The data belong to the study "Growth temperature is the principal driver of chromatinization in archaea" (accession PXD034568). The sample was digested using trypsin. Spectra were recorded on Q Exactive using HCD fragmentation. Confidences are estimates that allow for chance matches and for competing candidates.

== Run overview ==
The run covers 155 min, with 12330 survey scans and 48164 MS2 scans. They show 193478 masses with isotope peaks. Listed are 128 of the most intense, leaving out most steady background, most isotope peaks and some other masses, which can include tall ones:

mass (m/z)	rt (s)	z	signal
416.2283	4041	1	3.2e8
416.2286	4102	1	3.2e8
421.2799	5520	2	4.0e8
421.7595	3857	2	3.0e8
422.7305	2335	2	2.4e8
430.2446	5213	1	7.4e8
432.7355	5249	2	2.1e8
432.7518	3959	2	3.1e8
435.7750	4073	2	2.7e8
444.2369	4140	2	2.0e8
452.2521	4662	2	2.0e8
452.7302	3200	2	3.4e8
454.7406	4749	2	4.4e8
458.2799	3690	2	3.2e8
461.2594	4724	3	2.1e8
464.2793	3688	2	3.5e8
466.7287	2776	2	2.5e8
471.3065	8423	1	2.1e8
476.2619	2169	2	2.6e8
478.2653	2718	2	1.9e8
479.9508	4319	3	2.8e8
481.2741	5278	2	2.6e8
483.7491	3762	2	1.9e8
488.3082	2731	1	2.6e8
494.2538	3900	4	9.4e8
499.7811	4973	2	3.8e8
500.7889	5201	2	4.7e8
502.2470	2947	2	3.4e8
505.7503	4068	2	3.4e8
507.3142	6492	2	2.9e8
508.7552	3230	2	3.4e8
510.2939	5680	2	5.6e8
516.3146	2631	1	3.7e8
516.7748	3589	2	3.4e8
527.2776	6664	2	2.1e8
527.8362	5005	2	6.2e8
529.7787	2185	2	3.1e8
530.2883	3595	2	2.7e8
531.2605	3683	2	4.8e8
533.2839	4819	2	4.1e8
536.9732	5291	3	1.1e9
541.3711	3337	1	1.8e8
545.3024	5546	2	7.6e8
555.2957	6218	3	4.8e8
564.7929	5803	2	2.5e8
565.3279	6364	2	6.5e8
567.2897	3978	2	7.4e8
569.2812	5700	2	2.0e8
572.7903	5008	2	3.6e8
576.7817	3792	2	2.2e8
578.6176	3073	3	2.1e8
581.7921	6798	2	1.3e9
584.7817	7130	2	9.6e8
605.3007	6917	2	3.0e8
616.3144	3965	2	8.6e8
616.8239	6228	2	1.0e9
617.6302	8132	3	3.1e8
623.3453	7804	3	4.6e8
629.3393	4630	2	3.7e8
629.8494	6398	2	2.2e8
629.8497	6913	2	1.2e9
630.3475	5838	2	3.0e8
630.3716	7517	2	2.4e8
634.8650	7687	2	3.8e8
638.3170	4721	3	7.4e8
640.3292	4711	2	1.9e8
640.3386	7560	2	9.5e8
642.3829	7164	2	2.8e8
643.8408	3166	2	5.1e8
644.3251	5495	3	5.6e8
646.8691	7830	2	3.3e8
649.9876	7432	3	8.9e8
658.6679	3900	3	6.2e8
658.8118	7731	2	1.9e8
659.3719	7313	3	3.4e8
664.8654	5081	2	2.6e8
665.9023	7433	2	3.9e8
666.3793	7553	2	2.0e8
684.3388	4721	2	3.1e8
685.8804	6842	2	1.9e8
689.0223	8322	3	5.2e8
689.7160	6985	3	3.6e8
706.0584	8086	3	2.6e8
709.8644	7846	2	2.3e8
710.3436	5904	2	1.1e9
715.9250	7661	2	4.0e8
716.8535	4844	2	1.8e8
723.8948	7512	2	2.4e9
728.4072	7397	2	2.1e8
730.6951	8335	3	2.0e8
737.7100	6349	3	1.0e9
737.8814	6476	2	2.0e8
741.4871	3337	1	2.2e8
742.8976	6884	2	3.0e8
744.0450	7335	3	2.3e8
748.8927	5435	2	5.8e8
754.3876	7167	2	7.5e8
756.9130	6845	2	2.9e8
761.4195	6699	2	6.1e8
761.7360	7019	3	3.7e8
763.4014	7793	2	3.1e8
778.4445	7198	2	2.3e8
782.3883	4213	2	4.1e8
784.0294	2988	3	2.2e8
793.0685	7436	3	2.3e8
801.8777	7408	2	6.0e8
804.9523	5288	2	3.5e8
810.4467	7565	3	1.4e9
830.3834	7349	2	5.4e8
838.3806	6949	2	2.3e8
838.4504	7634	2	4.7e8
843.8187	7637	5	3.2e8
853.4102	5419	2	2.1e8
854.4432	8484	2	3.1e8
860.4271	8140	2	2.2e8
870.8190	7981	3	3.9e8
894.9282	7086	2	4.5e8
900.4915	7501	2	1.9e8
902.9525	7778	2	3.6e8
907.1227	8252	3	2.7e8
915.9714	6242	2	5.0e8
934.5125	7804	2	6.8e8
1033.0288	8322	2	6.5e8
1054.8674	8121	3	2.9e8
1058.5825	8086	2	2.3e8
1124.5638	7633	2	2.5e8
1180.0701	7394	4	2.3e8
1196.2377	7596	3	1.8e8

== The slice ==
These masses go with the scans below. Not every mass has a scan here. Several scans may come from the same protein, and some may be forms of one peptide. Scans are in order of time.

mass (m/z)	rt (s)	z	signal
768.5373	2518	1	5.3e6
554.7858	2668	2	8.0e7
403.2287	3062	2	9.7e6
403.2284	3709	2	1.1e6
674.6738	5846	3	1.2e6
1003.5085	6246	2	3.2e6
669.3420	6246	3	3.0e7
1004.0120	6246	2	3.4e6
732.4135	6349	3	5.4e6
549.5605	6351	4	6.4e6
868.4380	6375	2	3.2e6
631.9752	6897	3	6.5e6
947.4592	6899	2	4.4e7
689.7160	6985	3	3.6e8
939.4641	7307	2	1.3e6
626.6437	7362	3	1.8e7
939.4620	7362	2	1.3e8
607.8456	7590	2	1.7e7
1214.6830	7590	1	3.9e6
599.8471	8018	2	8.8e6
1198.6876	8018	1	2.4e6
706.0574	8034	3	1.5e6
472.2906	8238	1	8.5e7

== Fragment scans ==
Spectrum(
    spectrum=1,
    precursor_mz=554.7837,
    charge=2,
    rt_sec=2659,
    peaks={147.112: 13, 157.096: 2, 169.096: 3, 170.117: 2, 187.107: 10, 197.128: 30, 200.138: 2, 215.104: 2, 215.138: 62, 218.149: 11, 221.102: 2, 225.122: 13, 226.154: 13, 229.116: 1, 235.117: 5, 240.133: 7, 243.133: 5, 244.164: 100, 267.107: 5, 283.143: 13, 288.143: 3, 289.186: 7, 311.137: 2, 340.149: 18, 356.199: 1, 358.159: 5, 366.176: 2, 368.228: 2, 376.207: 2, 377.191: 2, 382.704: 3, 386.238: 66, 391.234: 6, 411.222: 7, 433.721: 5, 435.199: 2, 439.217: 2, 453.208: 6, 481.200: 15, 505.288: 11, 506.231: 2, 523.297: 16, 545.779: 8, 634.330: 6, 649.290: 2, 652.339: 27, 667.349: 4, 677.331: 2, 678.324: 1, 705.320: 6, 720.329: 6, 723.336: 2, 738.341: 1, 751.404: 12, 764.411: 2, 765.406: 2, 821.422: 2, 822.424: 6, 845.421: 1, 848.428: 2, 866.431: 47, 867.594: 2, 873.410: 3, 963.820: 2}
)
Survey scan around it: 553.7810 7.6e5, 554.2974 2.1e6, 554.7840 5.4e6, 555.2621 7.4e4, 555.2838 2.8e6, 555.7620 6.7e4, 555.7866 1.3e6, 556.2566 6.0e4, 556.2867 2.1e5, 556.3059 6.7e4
Peaks accounted for: no ion series assigned
Proposed peptide: unidentified

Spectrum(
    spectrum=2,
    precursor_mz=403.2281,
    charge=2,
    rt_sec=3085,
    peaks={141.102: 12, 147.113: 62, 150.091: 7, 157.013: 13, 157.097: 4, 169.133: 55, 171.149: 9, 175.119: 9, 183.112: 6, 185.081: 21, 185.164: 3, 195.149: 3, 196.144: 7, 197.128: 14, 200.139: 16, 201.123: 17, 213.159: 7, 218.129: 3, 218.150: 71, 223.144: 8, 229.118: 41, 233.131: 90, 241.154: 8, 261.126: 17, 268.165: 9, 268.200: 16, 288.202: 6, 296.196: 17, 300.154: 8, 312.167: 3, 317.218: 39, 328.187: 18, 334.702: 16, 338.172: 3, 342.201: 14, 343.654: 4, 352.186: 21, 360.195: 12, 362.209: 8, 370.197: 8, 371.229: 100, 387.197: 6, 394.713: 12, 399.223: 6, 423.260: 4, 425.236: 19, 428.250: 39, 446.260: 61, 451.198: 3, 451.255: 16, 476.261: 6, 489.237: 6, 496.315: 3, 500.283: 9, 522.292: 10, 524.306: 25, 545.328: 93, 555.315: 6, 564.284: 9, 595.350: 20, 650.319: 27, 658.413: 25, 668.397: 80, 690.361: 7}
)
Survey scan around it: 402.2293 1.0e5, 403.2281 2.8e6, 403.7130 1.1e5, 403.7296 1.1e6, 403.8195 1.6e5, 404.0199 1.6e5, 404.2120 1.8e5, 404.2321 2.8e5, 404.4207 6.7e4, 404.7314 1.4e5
Peaks accounted for:
m/z 147.113: y1
m/z 218.150: y2
m/z 317.218: y3
m/z 446.260: y4
m/z 545.328: y5
m/z 658.413: y6
m/z 261.126: b2
m/z 360.195: b3
m/z 489.237: b4
m/z 200.139: y2-H2O
m/z 201.123: y2-NH3
m/z 428.250: y4-H2O
m/z 197.128: b2-CH4SO
m/z 296.196: b3-CH4SO
m/z 425.236: b4-CH4SO
m/z 524.306: b5-CH4SO
m/z 233.131: a2
m/z 371.229: precursor-CH4SO++
m/z 394.713: precursor-NH3++
m/z 185.164: int. LV-CO
m/z 213.159: int. LV
m/z 229.118: int. VE
m/z 300.154: int. EVA
m/z 328.187: int. VEV
m/z 342.201: int. LVE
m/z 399.223: int. VEVA
Proposed peptide: M[Oxidation]LVEVAK - 0.75; M[Oxidation]IVEVAK - 0.20
Mass alone cannot separate the I and L versions.

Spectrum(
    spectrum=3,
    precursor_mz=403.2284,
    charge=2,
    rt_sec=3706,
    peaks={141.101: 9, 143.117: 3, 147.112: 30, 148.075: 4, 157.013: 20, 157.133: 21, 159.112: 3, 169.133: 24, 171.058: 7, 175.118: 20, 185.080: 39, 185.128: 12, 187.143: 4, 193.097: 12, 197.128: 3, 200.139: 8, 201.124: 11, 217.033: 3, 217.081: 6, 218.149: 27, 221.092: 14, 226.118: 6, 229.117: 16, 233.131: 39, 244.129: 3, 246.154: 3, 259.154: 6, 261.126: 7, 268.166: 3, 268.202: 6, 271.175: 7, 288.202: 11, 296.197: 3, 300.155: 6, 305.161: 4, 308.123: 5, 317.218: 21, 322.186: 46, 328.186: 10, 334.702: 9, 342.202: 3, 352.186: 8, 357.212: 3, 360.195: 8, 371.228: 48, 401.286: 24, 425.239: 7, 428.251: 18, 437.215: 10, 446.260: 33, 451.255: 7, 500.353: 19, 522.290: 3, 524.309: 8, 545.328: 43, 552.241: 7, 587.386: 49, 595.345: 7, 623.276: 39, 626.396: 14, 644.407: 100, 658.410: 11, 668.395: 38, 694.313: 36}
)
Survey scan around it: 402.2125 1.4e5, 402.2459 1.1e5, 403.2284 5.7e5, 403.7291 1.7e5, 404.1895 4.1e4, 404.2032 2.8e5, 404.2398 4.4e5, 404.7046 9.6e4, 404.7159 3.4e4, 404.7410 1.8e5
Peaks accounted for:
m/z 147.112: y1
m/z 218.149: y2
m/z 317.218: y3
m/z 446.260: y4
m/z 545.328: y5
m/z 658.410: y6
m/z 261.126: b2
m/z 360.195: b3
m/z 200.139: y2-H2O
m/z 201.124: y2-NH3
m/z 428.251: y4-H2O
m/z 197.128: b2-CH4SO
m/z 296.197: b3-CH4SO
m/z 425.239: b4-CH4SO
m/z 524.309: b5-CH4SO
m/z 595.345: b6-CH4SO
m/z 233.131: a2
m/z 371.228: precursor-CH4SO++
m/z 300.155: int. EVA
m/z 328.186: int. VEV
m/z 342.202: int. LVE
Proposed peptide: M[Oxidation]LVEVAK - 0.75; M[Oxidation]IVEVAK - 0.20
Mass alone cannot separate the I and L versions.

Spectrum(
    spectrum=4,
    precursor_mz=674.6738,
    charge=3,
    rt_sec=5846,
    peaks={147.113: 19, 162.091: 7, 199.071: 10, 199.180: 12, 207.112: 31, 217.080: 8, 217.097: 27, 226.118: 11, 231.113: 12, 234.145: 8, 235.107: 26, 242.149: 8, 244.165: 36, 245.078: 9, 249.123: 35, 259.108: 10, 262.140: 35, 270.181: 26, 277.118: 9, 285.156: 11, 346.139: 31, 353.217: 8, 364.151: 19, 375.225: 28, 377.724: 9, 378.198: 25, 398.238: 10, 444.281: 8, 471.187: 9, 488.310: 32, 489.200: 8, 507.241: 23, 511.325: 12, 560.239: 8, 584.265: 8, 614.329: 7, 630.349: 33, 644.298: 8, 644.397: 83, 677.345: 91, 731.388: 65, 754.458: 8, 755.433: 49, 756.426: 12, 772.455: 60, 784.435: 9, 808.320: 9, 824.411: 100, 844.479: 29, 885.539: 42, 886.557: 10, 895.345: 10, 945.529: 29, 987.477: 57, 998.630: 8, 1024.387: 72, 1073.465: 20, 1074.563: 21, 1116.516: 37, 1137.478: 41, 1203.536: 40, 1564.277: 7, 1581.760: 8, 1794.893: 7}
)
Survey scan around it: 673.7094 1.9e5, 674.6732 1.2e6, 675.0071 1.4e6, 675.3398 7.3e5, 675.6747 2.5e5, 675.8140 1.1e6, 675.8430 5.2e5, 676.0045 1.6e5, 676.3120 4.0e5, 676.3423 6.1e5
Peaks accounted for:
m/z 147.113: y1
m/z 262.140: y2
m/z 375.225: y3
m/z 488.310: y4
m/z 644.397: y6
m/z 772.455: y7
m/z 885.539: y8
m/z 998.630: y9
m/z 808.320: b8
m/z 895.345: b9
m/z 1024.387: b10
m/z 1137.478: b11
m/z 755.433: y7-NH3
m/z 377.724: y7-H2O++
m/z 207.112: b5-H2O++
m/z 199.071: int. SE-H2O
m/z 217.080: int. SE
m/z 242.149: int. IQ
m/z 270.181: int. GVI
m/z 285.156: int. QGV
m/z 398.238: int. IQGV
Proposed peptide: KTGGSM[Oxidation]DDSELIQGVIIDK - 0.99

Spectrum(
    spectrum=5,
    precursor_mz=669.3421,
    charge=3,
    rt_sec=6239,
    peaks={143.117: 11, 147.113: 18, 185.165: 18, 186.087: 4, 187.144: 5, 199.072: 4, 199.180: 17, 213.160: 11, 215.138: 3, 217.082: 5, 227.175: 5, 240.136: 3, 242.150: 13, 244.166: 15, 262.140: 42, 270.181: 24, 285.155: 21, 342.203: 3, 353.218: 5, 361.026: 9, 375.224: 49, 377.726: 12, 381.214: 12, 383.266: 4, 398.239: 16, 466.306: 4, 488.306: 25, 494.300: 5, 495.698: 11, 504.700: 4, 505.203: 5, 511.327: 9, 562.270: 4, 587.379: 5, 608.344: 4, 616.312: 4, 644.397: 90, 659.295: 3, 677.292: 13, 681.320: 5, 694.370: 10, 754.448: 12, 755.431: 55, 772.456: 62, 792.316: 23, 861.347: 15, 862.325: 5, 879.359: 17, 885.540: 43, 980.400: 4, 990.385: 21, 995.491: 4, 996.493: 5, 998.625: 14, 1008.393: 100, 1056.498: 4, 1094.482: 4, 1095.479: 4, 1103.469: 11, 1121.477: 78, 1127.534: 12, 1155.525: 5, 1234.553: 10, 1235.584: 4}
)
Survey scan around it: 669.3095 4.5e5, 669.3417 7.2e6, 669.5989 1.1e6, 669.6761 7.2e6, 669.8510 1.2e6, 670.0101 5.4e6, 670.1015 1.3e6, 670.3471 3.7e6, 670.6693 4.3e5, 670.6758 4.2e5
Relative to scan 4, this peptide measures about 16.00 Da lighter. Shared peaks include that scan's y1, y2, y3, y4, y6, y7, y8 and y9. Moved by the same mass: that scan's b8 to 792.316, b9 to 879.359, b10 to 1008.393, b11 to 1121.477.
Peaks accounted for:
m/z 147.113: y1
m/z 262.140: y2
m/z 375.224: y3
m/z 488.306: y4
m/z 587.379: y5
m/z 644.397: y6
m/z 772.456: y7
m/z 885.540: y8
m/z 998.625: y9
m/z 562.270: b6
m/z 677.292: b7
m/z 792.316: b8
m/z 879.359: b9
m/z 1008.393: b10
m/z 504.700: b10++
m/z 1121.477: b11
m/z 1234.553: b12
m/z 754.448: y7-H2O
m/z 755.431: y7-NH3
m/z 377.726: y7-H2O++
m/z 861.347: b9-H2O
m/z 862.325: b9-NH3
m/z 990.385: b10-H2O
m/z 495.698: b10-H2O++
m/z 1103.469: b11-H2O
m/z 980.400: a10
m/z 185.165: int. VI-CO
m/z 186.087: int. QG
m/z 199.072: int. SE-H2O
m/z 199.180: int. LI-CO
m/z 213.160: int. VI
m/z 217.082: int. SE
m/z 227.175: int. LI
m/z 242.150: int. IQ
m/z 270.181: int. GVI
m/z 285.155: int. QGV
m/z 342.203: int. IID
m/z 383.266: int. GVII
m/z 398.239: int. IQGV
Proposed peptide: KTGGSMDDSELIQGVIIDK - 0.99

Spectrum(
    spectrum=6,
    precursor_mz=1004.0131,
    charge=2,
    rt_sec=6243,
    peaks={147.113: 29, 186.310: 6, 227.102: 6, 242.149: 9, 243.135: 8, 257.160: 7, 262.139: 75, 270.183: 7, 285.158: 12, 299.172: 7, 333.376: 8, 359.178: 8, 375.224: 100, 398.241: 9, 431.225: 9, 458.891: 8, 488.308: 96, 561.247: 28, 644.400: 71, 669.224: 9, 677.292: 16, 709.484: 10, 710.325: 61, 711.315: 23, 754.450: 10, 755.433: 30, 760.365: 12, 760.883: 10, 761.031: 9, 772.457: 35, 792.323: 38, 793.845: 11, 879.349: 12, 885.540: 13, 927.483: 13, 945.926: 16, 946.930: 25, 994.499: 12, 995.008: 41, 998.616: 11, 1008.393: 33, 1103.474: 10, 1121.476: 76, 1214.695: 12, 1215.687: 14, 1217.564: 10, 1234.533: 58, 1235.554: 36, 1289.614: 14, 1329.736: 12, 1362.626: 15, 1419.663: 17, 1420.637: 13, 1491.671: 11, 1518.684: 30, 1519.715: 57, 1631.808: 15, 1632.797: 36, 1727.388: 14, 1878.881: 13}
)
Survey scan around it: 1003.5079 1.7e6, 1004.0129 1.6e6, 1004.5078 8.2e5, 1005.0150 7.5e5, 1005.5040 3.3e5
Peaks accounted for:
m/z 147.113: y1
m/z 262.139: y2
m/z 375.224: y3
m/z 488.308: y4
m/z 644.400: y6
m/z 772.457: y7
m/z 885.540: y8
m/z 998.616: y9
m/z 1214.695: y11
m/z 1329.736: y12
m/z 431.225: b5
m/z 677.292: b7
m/z 792.323: b8
m/z 879.349: b9
m/z 1008.393: b10
m/z 1121.476: b11
m/z 561.247: b11++
m/z 1362.626: b13
m/z 1419.663: b14
m/z 710.325: b14++
m/z 1518.684: b15
m/z 1631.808: b16
m/z 754.450: y7-H2O
m/z 755.433: y7-NH3
m/z 1103.474: b11-H2O
m/z 994.499: precursor-H2O++
m/z 995.008: precursor-NH3++
m/z 242.149: int. IQ
m/z 243.135: int. EL
m/z 270.183: int. GVI
m/z 285.158: int. QGV
m/z 299.172: int. IQG
m/z 398.241: int. IQGV
Proposed peptide: KTGGSMDDSELIQGVIIDK as its M+1 isotope - 0.99

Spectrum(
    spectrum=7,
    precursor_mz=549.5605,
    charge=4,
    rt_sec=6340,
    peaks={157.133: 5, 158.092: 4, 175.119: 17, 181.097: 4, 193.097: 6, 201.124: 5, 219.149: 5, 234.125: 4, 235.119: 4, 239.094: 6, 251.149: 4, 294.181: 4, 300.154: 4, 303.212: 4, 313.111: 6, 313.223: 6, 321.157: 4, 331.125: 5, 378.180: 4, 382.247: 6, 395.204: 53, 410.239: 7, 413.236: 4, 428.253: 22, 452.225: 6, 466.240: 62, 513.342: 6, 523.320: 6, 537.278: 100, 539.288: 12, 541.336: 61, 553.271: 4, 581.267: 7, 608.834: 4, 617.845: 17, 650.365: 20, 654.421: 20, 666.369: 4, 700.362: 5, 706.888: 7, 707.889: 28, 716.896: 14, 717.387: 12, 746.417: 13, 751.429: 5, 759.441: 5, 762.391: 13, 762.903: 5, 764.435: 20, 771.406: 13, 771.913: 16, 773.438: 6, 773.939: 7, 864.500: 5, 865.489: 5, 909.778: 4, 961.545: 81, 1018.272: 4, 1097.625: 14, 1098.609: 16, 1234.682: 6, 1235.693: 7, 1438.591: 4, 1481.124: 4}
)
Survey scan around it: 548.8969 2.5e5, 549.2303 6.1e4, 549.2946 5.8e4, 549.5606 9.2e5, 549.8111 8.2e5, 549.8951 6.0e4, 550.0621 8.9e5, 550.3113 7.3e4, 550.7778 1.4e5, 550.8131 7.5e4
Peaks accounted for: no ion series assigned
Proposed peptide: unknown

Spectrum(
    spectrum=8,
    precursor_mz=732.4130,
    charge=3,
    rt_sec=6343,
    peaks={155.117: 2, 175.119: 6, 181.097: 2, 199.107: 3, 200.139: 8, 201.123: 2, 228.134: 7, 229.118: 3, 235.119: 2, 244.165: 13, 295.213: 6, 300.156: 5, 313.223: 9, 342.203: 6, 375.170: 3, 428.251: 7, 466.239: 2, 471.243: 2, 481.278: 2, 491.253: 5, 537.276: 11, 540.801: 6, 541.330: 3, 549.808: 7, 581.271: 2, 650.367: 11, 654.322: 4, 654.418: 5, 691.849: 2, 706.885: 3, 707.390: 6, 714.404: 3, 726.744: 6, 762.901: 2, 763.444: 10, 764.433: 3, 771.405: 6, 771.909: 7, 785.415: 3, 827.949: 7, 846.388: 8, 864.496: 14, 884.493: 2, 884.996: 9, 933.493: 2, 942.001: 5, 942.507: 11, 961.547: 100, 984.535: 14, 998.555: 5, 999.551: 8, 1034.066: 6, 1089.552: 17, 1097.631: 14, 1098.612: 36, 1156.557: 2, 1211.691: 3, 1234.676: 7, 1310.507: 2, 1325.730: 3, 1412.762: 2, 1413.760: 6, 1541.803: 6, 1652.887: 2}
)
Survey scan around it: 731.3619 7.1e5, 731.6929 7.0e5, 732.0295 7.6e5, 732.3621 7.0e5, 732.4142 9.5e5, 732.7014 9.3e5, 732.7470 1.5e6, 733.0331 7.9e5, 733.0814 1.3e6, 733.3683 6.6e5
Peaks accounted for: no ion series assigned
Proposed peptide: unassigned

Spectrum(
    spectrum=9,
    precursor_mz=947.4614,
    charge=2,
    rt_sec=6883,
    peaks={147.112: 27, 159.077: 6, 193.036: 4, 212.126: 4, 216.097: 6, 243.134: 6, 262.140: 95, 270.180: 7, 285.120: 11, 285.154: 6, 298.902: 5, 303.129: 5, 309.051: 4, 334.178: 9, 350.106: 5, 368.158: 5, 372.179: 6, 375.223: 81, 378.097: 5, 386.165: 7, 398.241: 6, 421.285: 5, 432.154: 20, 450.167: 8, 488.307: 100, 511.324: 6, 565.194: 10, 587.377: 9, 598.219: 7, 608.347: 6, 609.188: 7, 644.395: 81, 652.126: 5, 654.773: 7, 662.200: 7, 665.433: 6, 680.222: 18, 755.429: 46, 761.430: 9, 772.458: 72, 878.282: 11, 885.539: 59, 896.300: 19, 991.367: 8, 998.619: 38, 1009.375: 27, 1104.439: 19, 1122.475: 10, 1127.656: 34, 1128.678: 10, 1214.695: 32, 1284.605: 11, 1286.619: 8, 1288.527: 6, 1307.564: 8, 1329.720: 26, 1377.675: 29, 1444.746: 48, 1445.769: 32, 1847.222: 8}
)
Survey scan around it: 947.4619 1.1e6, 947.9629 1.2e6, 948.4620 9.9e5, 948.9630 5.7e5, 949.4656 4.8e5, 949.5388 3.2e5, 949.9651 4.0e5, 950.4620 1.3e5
Relative to scan 4, this peptide measures about 128.09 Da lighter. Shared peaks include that scan's y1, y2, y3, y4, y6, y7, y8 and y9. Shifted by that mass: that scan's b8 to 680.222 (b7 here), b10 to 896.300 (b9 here), b11 to 1009.375 (b10 here).
Peaks accounted for:
m/z 147.112: y1
m/z 262.140: y2
m/z 375.223: y3
m/z 488.307: y4
m/z 587.377: y5
m/z 644.395: y6
m/z 772.458: y7
m/z 885.539: y8
m/z 998.619: y9
m/z 1127.656: y10
m/z 1214.695: y11
m/z 1329.720: y12
m/z 1444.746: y13
m/z 159.077: b2
m/z 216.097: b3
m/z 303.129: b4
m/z 450.167: b5
m/z 565.194: b6
m/z 680.222: b7
m/z 896.300: b9
m/z 1009.375: b10
m/z 1122.475: b11
m/z 755.429: y7-NH3
m/z 285.120: b4-H2O
m/z 386.165: b5-CH4SO
m/z 432.154: b5-H2O
m/z 662.200: b7-H2O
m/z 878.282: b9-H2O
m/z 991.367: b10-H2O
m/z 1104.439: b11-H2O
m/z 243.134: int. EL
m/z 270.180: int. GVI
m/z 285.154: int. QGV
m/z 378.097: int. M[Oxidation]DD
m/z 398.241: int. IQGV
Proposed peptide: TGGSM[Oxidation]DDSELIQGVIIDK - 0.99

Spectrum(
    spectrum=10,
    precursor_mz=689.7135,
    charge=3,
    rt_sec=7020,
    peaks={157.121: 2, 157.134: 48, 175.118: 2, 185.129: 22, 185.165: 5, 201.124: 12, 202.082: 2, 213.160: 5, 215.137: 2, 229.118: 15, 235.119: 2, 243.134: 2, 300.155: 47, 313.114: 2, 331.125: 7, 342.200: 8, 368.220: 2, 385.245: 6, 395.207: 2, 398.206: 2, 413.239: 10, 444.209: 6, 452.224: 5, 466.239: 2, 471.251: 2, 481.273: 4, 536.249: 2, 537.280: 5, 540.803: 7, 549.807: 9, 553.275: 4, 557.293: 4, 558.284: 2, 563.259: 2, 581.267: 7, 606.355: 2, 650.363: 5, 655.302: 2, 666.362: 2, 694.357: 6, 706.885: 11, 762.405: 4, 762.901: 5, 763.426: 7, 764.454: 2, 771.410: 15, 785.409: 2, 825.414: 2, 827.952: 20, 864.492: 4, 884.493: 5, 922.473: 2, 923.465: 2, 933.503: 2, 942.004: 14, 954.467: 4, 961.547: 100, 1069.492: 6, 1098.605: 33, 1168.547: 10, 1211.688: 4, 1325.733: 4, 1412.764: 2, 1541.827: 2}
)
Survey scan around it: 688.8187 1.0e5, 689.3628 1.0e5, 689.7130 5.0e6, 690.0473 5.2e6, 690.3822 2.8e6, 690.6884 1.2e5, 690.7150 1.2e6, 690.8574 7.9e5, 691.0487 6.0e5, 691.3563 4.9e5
Peaks accounted for: no ion series assigned
Proposed peptide: unidentified

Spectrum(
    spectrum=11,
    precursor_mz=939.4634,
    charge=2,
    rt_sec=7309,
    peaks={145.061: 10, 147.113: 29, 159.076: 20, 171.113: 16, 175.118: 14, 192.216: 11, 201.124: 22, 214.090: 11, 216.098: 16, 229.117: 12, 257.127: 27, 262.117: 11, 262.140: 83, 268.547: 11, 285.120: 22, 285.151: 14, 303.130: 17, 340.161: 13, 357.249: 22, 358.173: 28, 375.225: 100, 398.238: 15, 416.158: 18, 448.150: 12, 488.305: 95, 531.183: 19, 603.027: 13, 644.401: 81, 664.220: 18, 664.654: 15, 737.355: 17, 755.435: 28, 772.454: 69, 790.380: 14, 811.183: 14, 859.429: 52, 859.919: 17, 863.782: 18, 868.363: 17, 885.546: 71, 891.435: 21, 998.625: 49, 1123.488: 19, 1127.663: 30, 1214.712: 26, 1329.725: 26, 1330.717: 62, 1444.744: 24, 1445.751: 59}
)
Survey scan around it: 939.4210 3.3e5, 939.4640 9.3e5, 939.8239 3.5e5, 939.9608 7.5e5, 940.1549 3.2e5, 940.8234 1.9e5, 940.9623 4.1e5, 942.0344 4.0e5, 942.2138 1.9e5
Compared with scan 9, this peptide measures about 16.00 Da lighter. Shared peaks include that scan's y6, y7, y8, y9, y10, y11, y12 and y13. Shifted by that mass: scan 9's b7 to 664.220.
Peaks accounted for:
m/z 147.113: y1
m/z 262.140: y2
m/z 375.225: y3
m/z 488.305: y4
m/z 644.401: y6
m/z 772.454: y7
m/z 885.546: y8
m/z 998.625: y9
m/z 1127.663: y10
m/z 1214.712: y11
m/z 1329.725: y12
m/z 1444.744: y13
m/z 159.076: b2
m/z 216.098: b3
m/z 303.130: b4
m/z 664.220: b7
m/z 755.435: y7-NH3
m/z 285.120: b4-H2O
m/z 416.158: b5-H2O
m/z 531.183: b6-H2O
m/z 145.061: int. GS
m/z 201.124: int. ID-CO
m/z 229.117: int. ID
m/z 398.238: int. IQGV
Proposed peptide: TGGSMDDSELIQGVIIDK - 0.99

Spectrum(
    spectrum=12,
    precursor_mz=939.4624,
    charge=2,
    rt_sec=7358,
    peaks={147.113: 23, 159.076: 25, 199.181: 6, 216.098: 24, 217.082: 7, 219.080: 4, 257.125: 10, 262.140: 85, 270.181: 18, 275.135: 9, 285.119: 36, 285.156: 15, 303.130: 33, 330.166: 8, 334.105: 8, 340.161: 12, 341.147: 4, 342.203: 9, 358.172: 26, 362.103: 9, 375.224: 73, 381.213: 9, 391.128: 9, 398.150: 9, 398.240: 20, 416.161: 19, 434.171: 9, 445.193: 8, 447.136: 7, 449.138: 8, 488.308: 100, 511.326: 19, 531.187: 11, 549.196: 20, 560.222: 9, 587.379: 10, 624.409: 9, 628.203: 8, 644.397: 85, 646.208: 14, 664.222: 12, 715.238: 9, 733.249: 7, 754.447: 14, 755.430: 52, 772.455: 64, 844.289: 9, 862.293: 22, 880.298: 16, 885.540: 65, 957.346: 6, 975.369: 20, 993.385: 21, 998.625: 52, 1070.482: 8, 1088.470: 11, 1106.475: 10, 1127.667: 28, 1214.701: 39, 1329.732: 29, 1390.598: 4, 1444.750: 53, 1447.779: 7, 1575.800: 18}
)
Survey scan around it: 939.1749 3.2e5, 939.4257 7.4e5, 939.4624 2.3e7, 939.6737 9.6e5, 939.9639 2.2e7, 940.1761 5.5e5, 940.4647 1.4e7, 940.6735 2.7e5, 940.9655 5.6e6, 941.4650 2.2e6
Same precursor as scan 11. Shared peaks include that scan's y6, y7, y8, y9, y10, y11, y12 and y13.
Peaks accounted for:
m/z 147.113: y1
m/z 262.140: y2
m/z 375.224: y3
m/z 488.308: y4
m/z 587.379: y5
m/z 644.397: y6
m/z 772.455: y7
m/z 885.540: y8
m/z 998.625: y9
m/z 1127.667: y10
m/z 1214.701: y11
m/z 1329.732: y12
m/z 1444.750: y13
m/z 1575.800: y14
m/z 159.076: b2
m/z 216.098: b3
m/z 303.130: b4
m/z 434.171: b5
m/z 549.196: b6
m/z 664.222: b7
m/z 880.298: b9
m/z 993.385: b10
m/z 1106.475: b11
m/z 754.447: y7-H2O
m/z 755.430: y7-NH3
m/z 285.119: b4-H2O
m/z 416.161: b5-H2O
m/z 531.187: b6-H2O
m/z 646.208: b7-H2O
m/z 733.249: b8-H2O
m/z 862.293: b9-H2O
m/z 975.369: b10-H2O
m/z 275.135: a4
m/z 217.082: int. SE
m/z 219.080: int. SM
m/z 270.181: int. GVI
m/z 285.156: int. QGV
m/z 330.166: int. SEL
m/z 334.105: int. SMD
m/z 342.203: int. IID
m/z 362.103: int. MDD
m/z 391.128: int. GSMD
m/z 398.240: int. IQGV
m/z 445.193: int. DSEL
m/z 447.136: int. DDSE
Proposed peptide: TGGSMDDSELIQGVIIDK - 0.99

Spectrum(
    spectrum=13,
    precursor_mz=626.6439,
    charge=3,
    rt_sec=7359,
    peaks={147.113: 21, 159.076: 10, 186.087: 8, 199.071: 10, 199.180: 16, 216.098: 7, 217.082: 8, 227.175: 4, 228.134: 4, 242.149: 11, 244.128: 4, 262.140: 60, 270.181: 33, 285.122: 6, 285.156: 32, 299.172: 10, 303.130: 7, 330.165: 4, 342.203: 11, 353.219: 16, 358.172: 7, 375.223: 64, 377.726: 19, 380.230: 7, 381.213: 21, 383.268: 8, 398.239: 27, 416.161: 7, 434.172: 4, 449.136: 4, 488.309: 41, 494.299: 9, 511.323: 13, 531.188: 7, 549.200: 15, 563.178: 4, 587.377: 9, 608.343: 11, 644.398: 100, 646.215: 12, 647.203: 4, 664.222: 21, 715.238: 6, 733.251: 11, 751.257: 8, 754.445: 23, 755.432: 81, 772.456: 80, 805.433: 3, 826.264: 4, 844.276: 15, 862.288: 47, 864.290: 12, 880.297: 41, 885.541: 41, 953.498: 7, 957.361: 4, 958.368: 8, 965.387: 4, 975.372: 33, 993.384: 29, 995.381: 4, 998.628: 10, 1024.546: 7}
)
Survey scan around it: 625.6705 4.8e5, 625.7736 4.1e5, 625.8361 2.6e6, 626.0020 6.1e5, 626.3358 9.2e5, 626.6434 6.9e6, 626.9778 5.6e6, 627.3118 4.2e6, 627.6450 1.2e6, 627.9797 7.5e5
Same neutral mass as scan 12, in a different charge state and at about the same time. Recurring here: that scan's y2, y3, y4, y5, y6, y7, y8 and y9.
Peaks accounted for:
m/z 147.113: y1
m/z 262.140: y2
m/z 375.223: y3
m/z 488.309: y4
m/z 587.377: y5
m/z 644.398: y6
m/z 772.456: y7
m/z 885.541: y8
m/z 998.628: y9
m/z 159.076: b2
m/z 216.098: b3
m/z 303.130: b4
m/z 434.172: b5
m/z 549.200: b6
m/z 664.222: b7
m/z 751.257: b8
m/z 880.297: b9
m/z 993.384: b10
m/z 244.128: y2-H2O
m/z 754.445: y7-H2O
m/z 755.432: y7-NH3
m/z 377.726: y7-H2O++
m/z 285.122: b4-H2O
m/z 416.161: b5-H2O
m/z 531.188: b6-H2O
m/z 646.215: b7-H2O
m/z 733.251: b8-H2O
m/z 862.288: b9-H2O
m/z 975.372: b10-H2O
m/z 965.387: a10
m/z 186.087: int. QG
m/z 199.071: int. SE-H2O
m/z 199.180: int. LI-CO
m/z 217.082: int. SE
m/z 227.175: int. LI
m/z 242.149: int. IQ
m/z 270.181: int. GVI
m/z 285.156: int. QGV
m/z 299.172: int. IQG
m/z 330.165: int. SEL
m/z 342.203: int. IID
m/z 383.268: int. GVII
m/z 398.239: int. IQGV
m/z 449.136: int. SMDD
Proposed peptide: TGGSMDDSELIQGVIIDK - 0.99

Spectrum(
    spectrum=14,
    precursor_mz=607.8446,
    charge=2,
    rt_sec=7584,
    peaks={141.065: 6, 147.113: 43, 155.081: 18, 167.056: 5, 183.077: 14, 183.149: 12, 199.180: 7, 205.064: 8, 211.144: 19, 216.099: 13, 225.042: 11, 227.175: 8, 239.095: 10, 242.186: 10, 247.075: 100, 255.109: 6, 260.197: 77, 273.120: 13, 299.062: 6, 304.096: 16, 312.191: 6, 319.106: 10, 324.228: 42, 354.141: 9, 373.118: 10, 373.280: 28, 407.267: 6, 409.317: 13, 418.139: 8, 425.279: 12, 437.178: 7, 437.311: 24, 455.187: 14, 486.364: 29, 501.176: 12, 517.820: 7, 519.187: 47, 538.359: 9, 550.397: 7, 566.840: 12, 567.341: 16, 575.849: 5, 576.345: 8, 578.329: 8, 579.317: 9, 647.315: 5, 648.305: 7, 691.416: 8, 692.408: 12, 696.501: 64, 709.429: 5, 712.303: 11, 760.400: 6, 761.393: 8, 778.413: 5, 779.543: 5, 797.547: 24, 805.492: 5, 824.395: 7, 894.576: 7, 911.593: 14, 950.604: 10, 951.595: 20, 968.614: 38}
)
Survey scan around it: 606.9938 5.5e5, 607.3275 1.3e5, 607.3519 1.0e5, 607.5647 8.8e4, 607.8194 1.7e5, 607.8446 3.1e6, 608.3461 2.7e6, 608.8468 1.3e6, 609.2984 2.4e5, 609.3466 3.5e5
Peaks accounted for:
m/z 147.113: y1
m/z 260.197: y2
m/z 373.280: y3
m/z 486.364: y4
m/z 696.501: y6
m/z 797.547: y7
m/z 911.593: y8
m/z 968.614: y9
m/z 247.075: b2
m/z 304.096: b3
m/z 418.139: b4
m/z 519.187: b5
m/z 242.186: y2-H2O
m/z 779.543: y7-H2O
m/z 950.604: y9-H2O
m/z 951.595: y9-NH3
m/z 183.077: b2-CH4SO
m/z 354.141: b4-CH4SO
m/z 455.187: b5-CH4SO
m/z 501.176: b5-H2O
m/z 712.303: b7-NH3
m/z 778.413: b8-CH4SO
m/z 824.395: b8-H2O
m/z 575.849: precursor-CH4SO++
m/z 183.149: int. PI-CO
m/z 199.180: int. IL-CO
m/z 205.064: int. M[Oxidation]G
m/z 211.144: int. PI
m/z 216.099: int. NT
m/z 227.175: int. IL
m/z 255.109: int. GNT-H2O
m/z 273.120: int. GNT
m/z 312.191: int. TPI
m/z 319.106: int. M[Oxidation]GN
m/z 324.228: int. PIL
m/z 425.279: int. TPIL
m/z 437.311: int. PILI
m/z 550.397: int. PILIL
Proposed peptide: [Acetyl]-GM[Oxidation]GNTPILILK - 0.99

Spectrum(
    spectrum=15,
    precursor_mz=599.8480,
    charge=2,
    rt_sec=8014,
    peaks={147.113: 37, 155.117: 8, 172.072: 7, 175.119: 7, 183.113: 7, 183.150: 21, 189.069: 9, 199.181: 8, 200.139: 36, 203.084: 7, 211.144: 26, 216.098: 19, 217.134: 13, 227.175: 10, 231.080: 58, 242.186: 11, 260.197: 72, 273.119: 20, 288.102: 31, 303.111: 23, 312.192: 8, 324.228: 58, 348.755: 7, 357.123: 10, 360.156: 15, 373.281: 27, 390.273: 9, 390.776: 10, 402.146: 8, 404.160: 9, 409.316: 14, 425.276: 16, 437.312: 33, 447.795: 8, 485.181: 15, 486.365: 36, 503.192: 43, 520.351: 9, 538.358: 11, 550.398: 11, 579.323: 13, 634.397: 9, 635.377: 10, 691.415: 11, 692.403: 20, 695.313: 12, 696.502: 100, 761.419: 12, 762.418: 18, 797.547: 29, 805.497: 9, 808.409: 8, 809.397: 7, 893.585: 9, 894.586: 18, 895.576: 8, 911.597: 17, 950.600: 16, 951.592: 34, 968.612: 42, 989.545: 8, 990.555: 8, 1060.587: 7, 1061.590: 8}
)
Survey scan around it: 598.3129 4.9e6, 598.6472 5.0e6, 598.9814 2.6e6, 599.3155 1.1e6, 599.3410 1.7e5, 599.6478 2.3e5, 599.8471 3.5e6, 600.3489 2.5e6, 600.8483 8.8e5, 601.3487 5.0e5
Against scan 14, the neutral mass is about 15.99 Da lighter. Shared peaks include scan 14's y1, y2, y3, y4, y6, y7, y8 and y9. Moved by the same mass: that scan's b2 to 231.080, b3 to 288.102, b4 to 402.146, b5 to 503.192.
Peaks accounted for:
m/z 147.113: y1
m/z 260.197: y2
m/z 373.281: y3
m/z 486.365: y4
m/z 696.502: y6
m/z 348.755: y6++
m/z 797.547: y7
m/z 911.597: y8
m/z 968.612: y9
m/z 231.080: b2
m/z 288.102: b3
m/z 402.146: b4
m/z 503.192: b5
m/z 242.186: y2-H2O
m/z 390.273: y7-H2O++
m/z 893.585: y8-H2O
m/z 950.600: y9-H2O
m/z 951.592: y9-NH3
m/z 485.181: b5-H2O
m/z 695.313: b7-H2O
m/z 808.409: b8-H2O
m/z 203.084: a2
m/z 172.072: int. GN
m/z 183.150: int. PI-CO
m/z 189.069: int. MG
m/z 199.181: int. IL-CO
m/z 211.144: int. PI
m/z 216.098: int. NT
m/z 227.175: int. IL
m/z 273.119: int. GNT
m/z 303.111: int. MGN
m/z 312.192: int. TPI
m/z 324.228: int. PIL
m/z 404.160: int. MGNT
m/z 425.276: int. TPIL
m/z 437.312: int. PILI
m/z 550.398: int. PILIL
Proposed peptide: [Acetyl]-GMGNTPILILK - 0.99

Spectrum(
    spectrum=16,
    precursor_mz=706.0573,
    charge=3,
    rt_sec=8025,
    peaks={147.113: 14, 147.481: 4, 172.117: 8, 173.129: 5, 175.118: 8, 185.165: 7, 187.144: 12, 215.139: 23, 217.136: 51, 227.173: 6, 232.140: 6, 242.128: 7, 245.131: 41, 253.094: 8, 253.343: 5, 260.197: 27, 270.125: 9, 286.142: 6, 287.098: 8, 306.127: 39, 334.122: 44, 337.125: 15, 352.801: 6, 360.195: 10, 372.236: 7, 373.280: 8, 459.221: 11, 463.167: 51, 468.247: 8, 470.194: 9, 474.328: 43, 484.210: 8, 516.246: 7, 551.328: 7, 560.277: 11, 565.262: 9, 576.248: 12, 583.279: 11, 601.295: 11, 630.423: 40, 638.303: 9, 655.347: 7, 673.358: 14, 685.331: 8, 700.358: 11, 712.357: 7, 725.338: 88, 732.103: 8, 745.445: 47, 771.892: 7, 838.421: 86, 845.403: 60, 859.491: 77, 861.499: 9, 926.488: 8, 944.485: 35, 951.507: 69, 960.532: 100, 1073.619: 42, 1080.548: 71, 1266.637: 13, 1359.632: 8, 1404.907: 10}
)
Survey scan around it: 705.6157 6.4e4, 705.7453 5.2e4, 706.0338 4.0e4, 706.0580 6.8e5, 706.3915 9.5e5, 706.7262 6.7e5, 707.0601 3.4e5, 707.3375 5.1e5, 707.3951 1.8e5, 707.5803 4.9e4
Peaks accounted for: no ion series assigned
Proposed peptide: none found

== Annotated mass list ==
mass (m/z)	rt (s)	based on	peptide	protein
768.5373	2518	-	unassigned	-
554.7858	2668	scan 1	unassigned	-
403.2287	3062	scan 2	M[Oxidation]LVEVAK (I or L uncertain)	Thermosome subunit (R9TCA0)
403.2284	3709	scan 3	M[Oxidation]LVEVAK (I or L uncertain)	Thermosome subunit (R9TCA0)
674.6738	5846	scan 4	KTGGSM[Oxidation]DDSELIQGVIIDK	Thermosome subunit (R9TCA0)
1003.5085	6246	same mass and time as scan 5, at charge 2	KTGGSMDDSELIQGVIIDK	Thermosome subunit (R9TCA0)
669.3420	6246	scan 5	KTGGSMDDSELIQGVIIDK	Thermosome subunit (R9TCA0)
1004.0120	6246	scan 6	KTGGSMDDSELIQGVIIDK as its M+1 isotope	Thermosome subunit (R9TCA0)
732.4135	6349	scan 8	unassigned	-
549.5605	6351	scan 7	unassigned	-
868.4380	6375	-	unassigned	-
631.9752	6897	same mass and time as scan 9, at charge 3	TGGSM[Oxidation]DDSELIQGVIIDK	Thermosome subunit (R9TCA0)
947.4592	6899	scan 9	TGGSM[Oxidation]DDSELIQGVIIDK	Thermosome subunit (R9TCA0)
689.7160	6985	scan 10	unassigned	-
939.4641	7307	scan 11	TGGSMDDSELIQGVIIDK	Thermosome subunit (R9TCA0)
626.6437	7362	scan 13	TGGSMDDSELIQGVIIDK	Thermosome subunit (R9TCA0)
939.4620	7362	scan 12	TGGSMDDSELIQGVIIDK	Thermosome subunit (R9TCA0)
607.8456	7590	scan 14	[Acetyl]-GM[Oxidation]GNTPILILK	Thermosome subunit (R9TCA0)
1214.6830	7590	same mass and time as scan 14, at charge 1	[Acetyl]-GM[Oxidation]GNTPILILK	Thermosome subunit (R9TCA0)
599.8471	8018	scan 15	[Acetyl]-GMGNTPILILK	Thermosome subunit (R9TCA0)
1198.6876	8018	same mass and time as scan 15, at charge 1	[Acetyl]-GMGNTPILILK	Thermosome subunit (R9TCA0)
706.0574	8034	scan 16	unassigned	-
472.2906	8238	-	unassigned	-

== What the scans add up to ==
- Scans 2, 3, 4, 5, 6, 9, 11, 12, 13, 14 and 15: 4 peptides of Thermosome subunit (MMINT_18090, R9TCA0, Methanomassiliicoccus intestinalis). These scans cover residues 2-12, 80-86 and 204-222 of its 545 residues.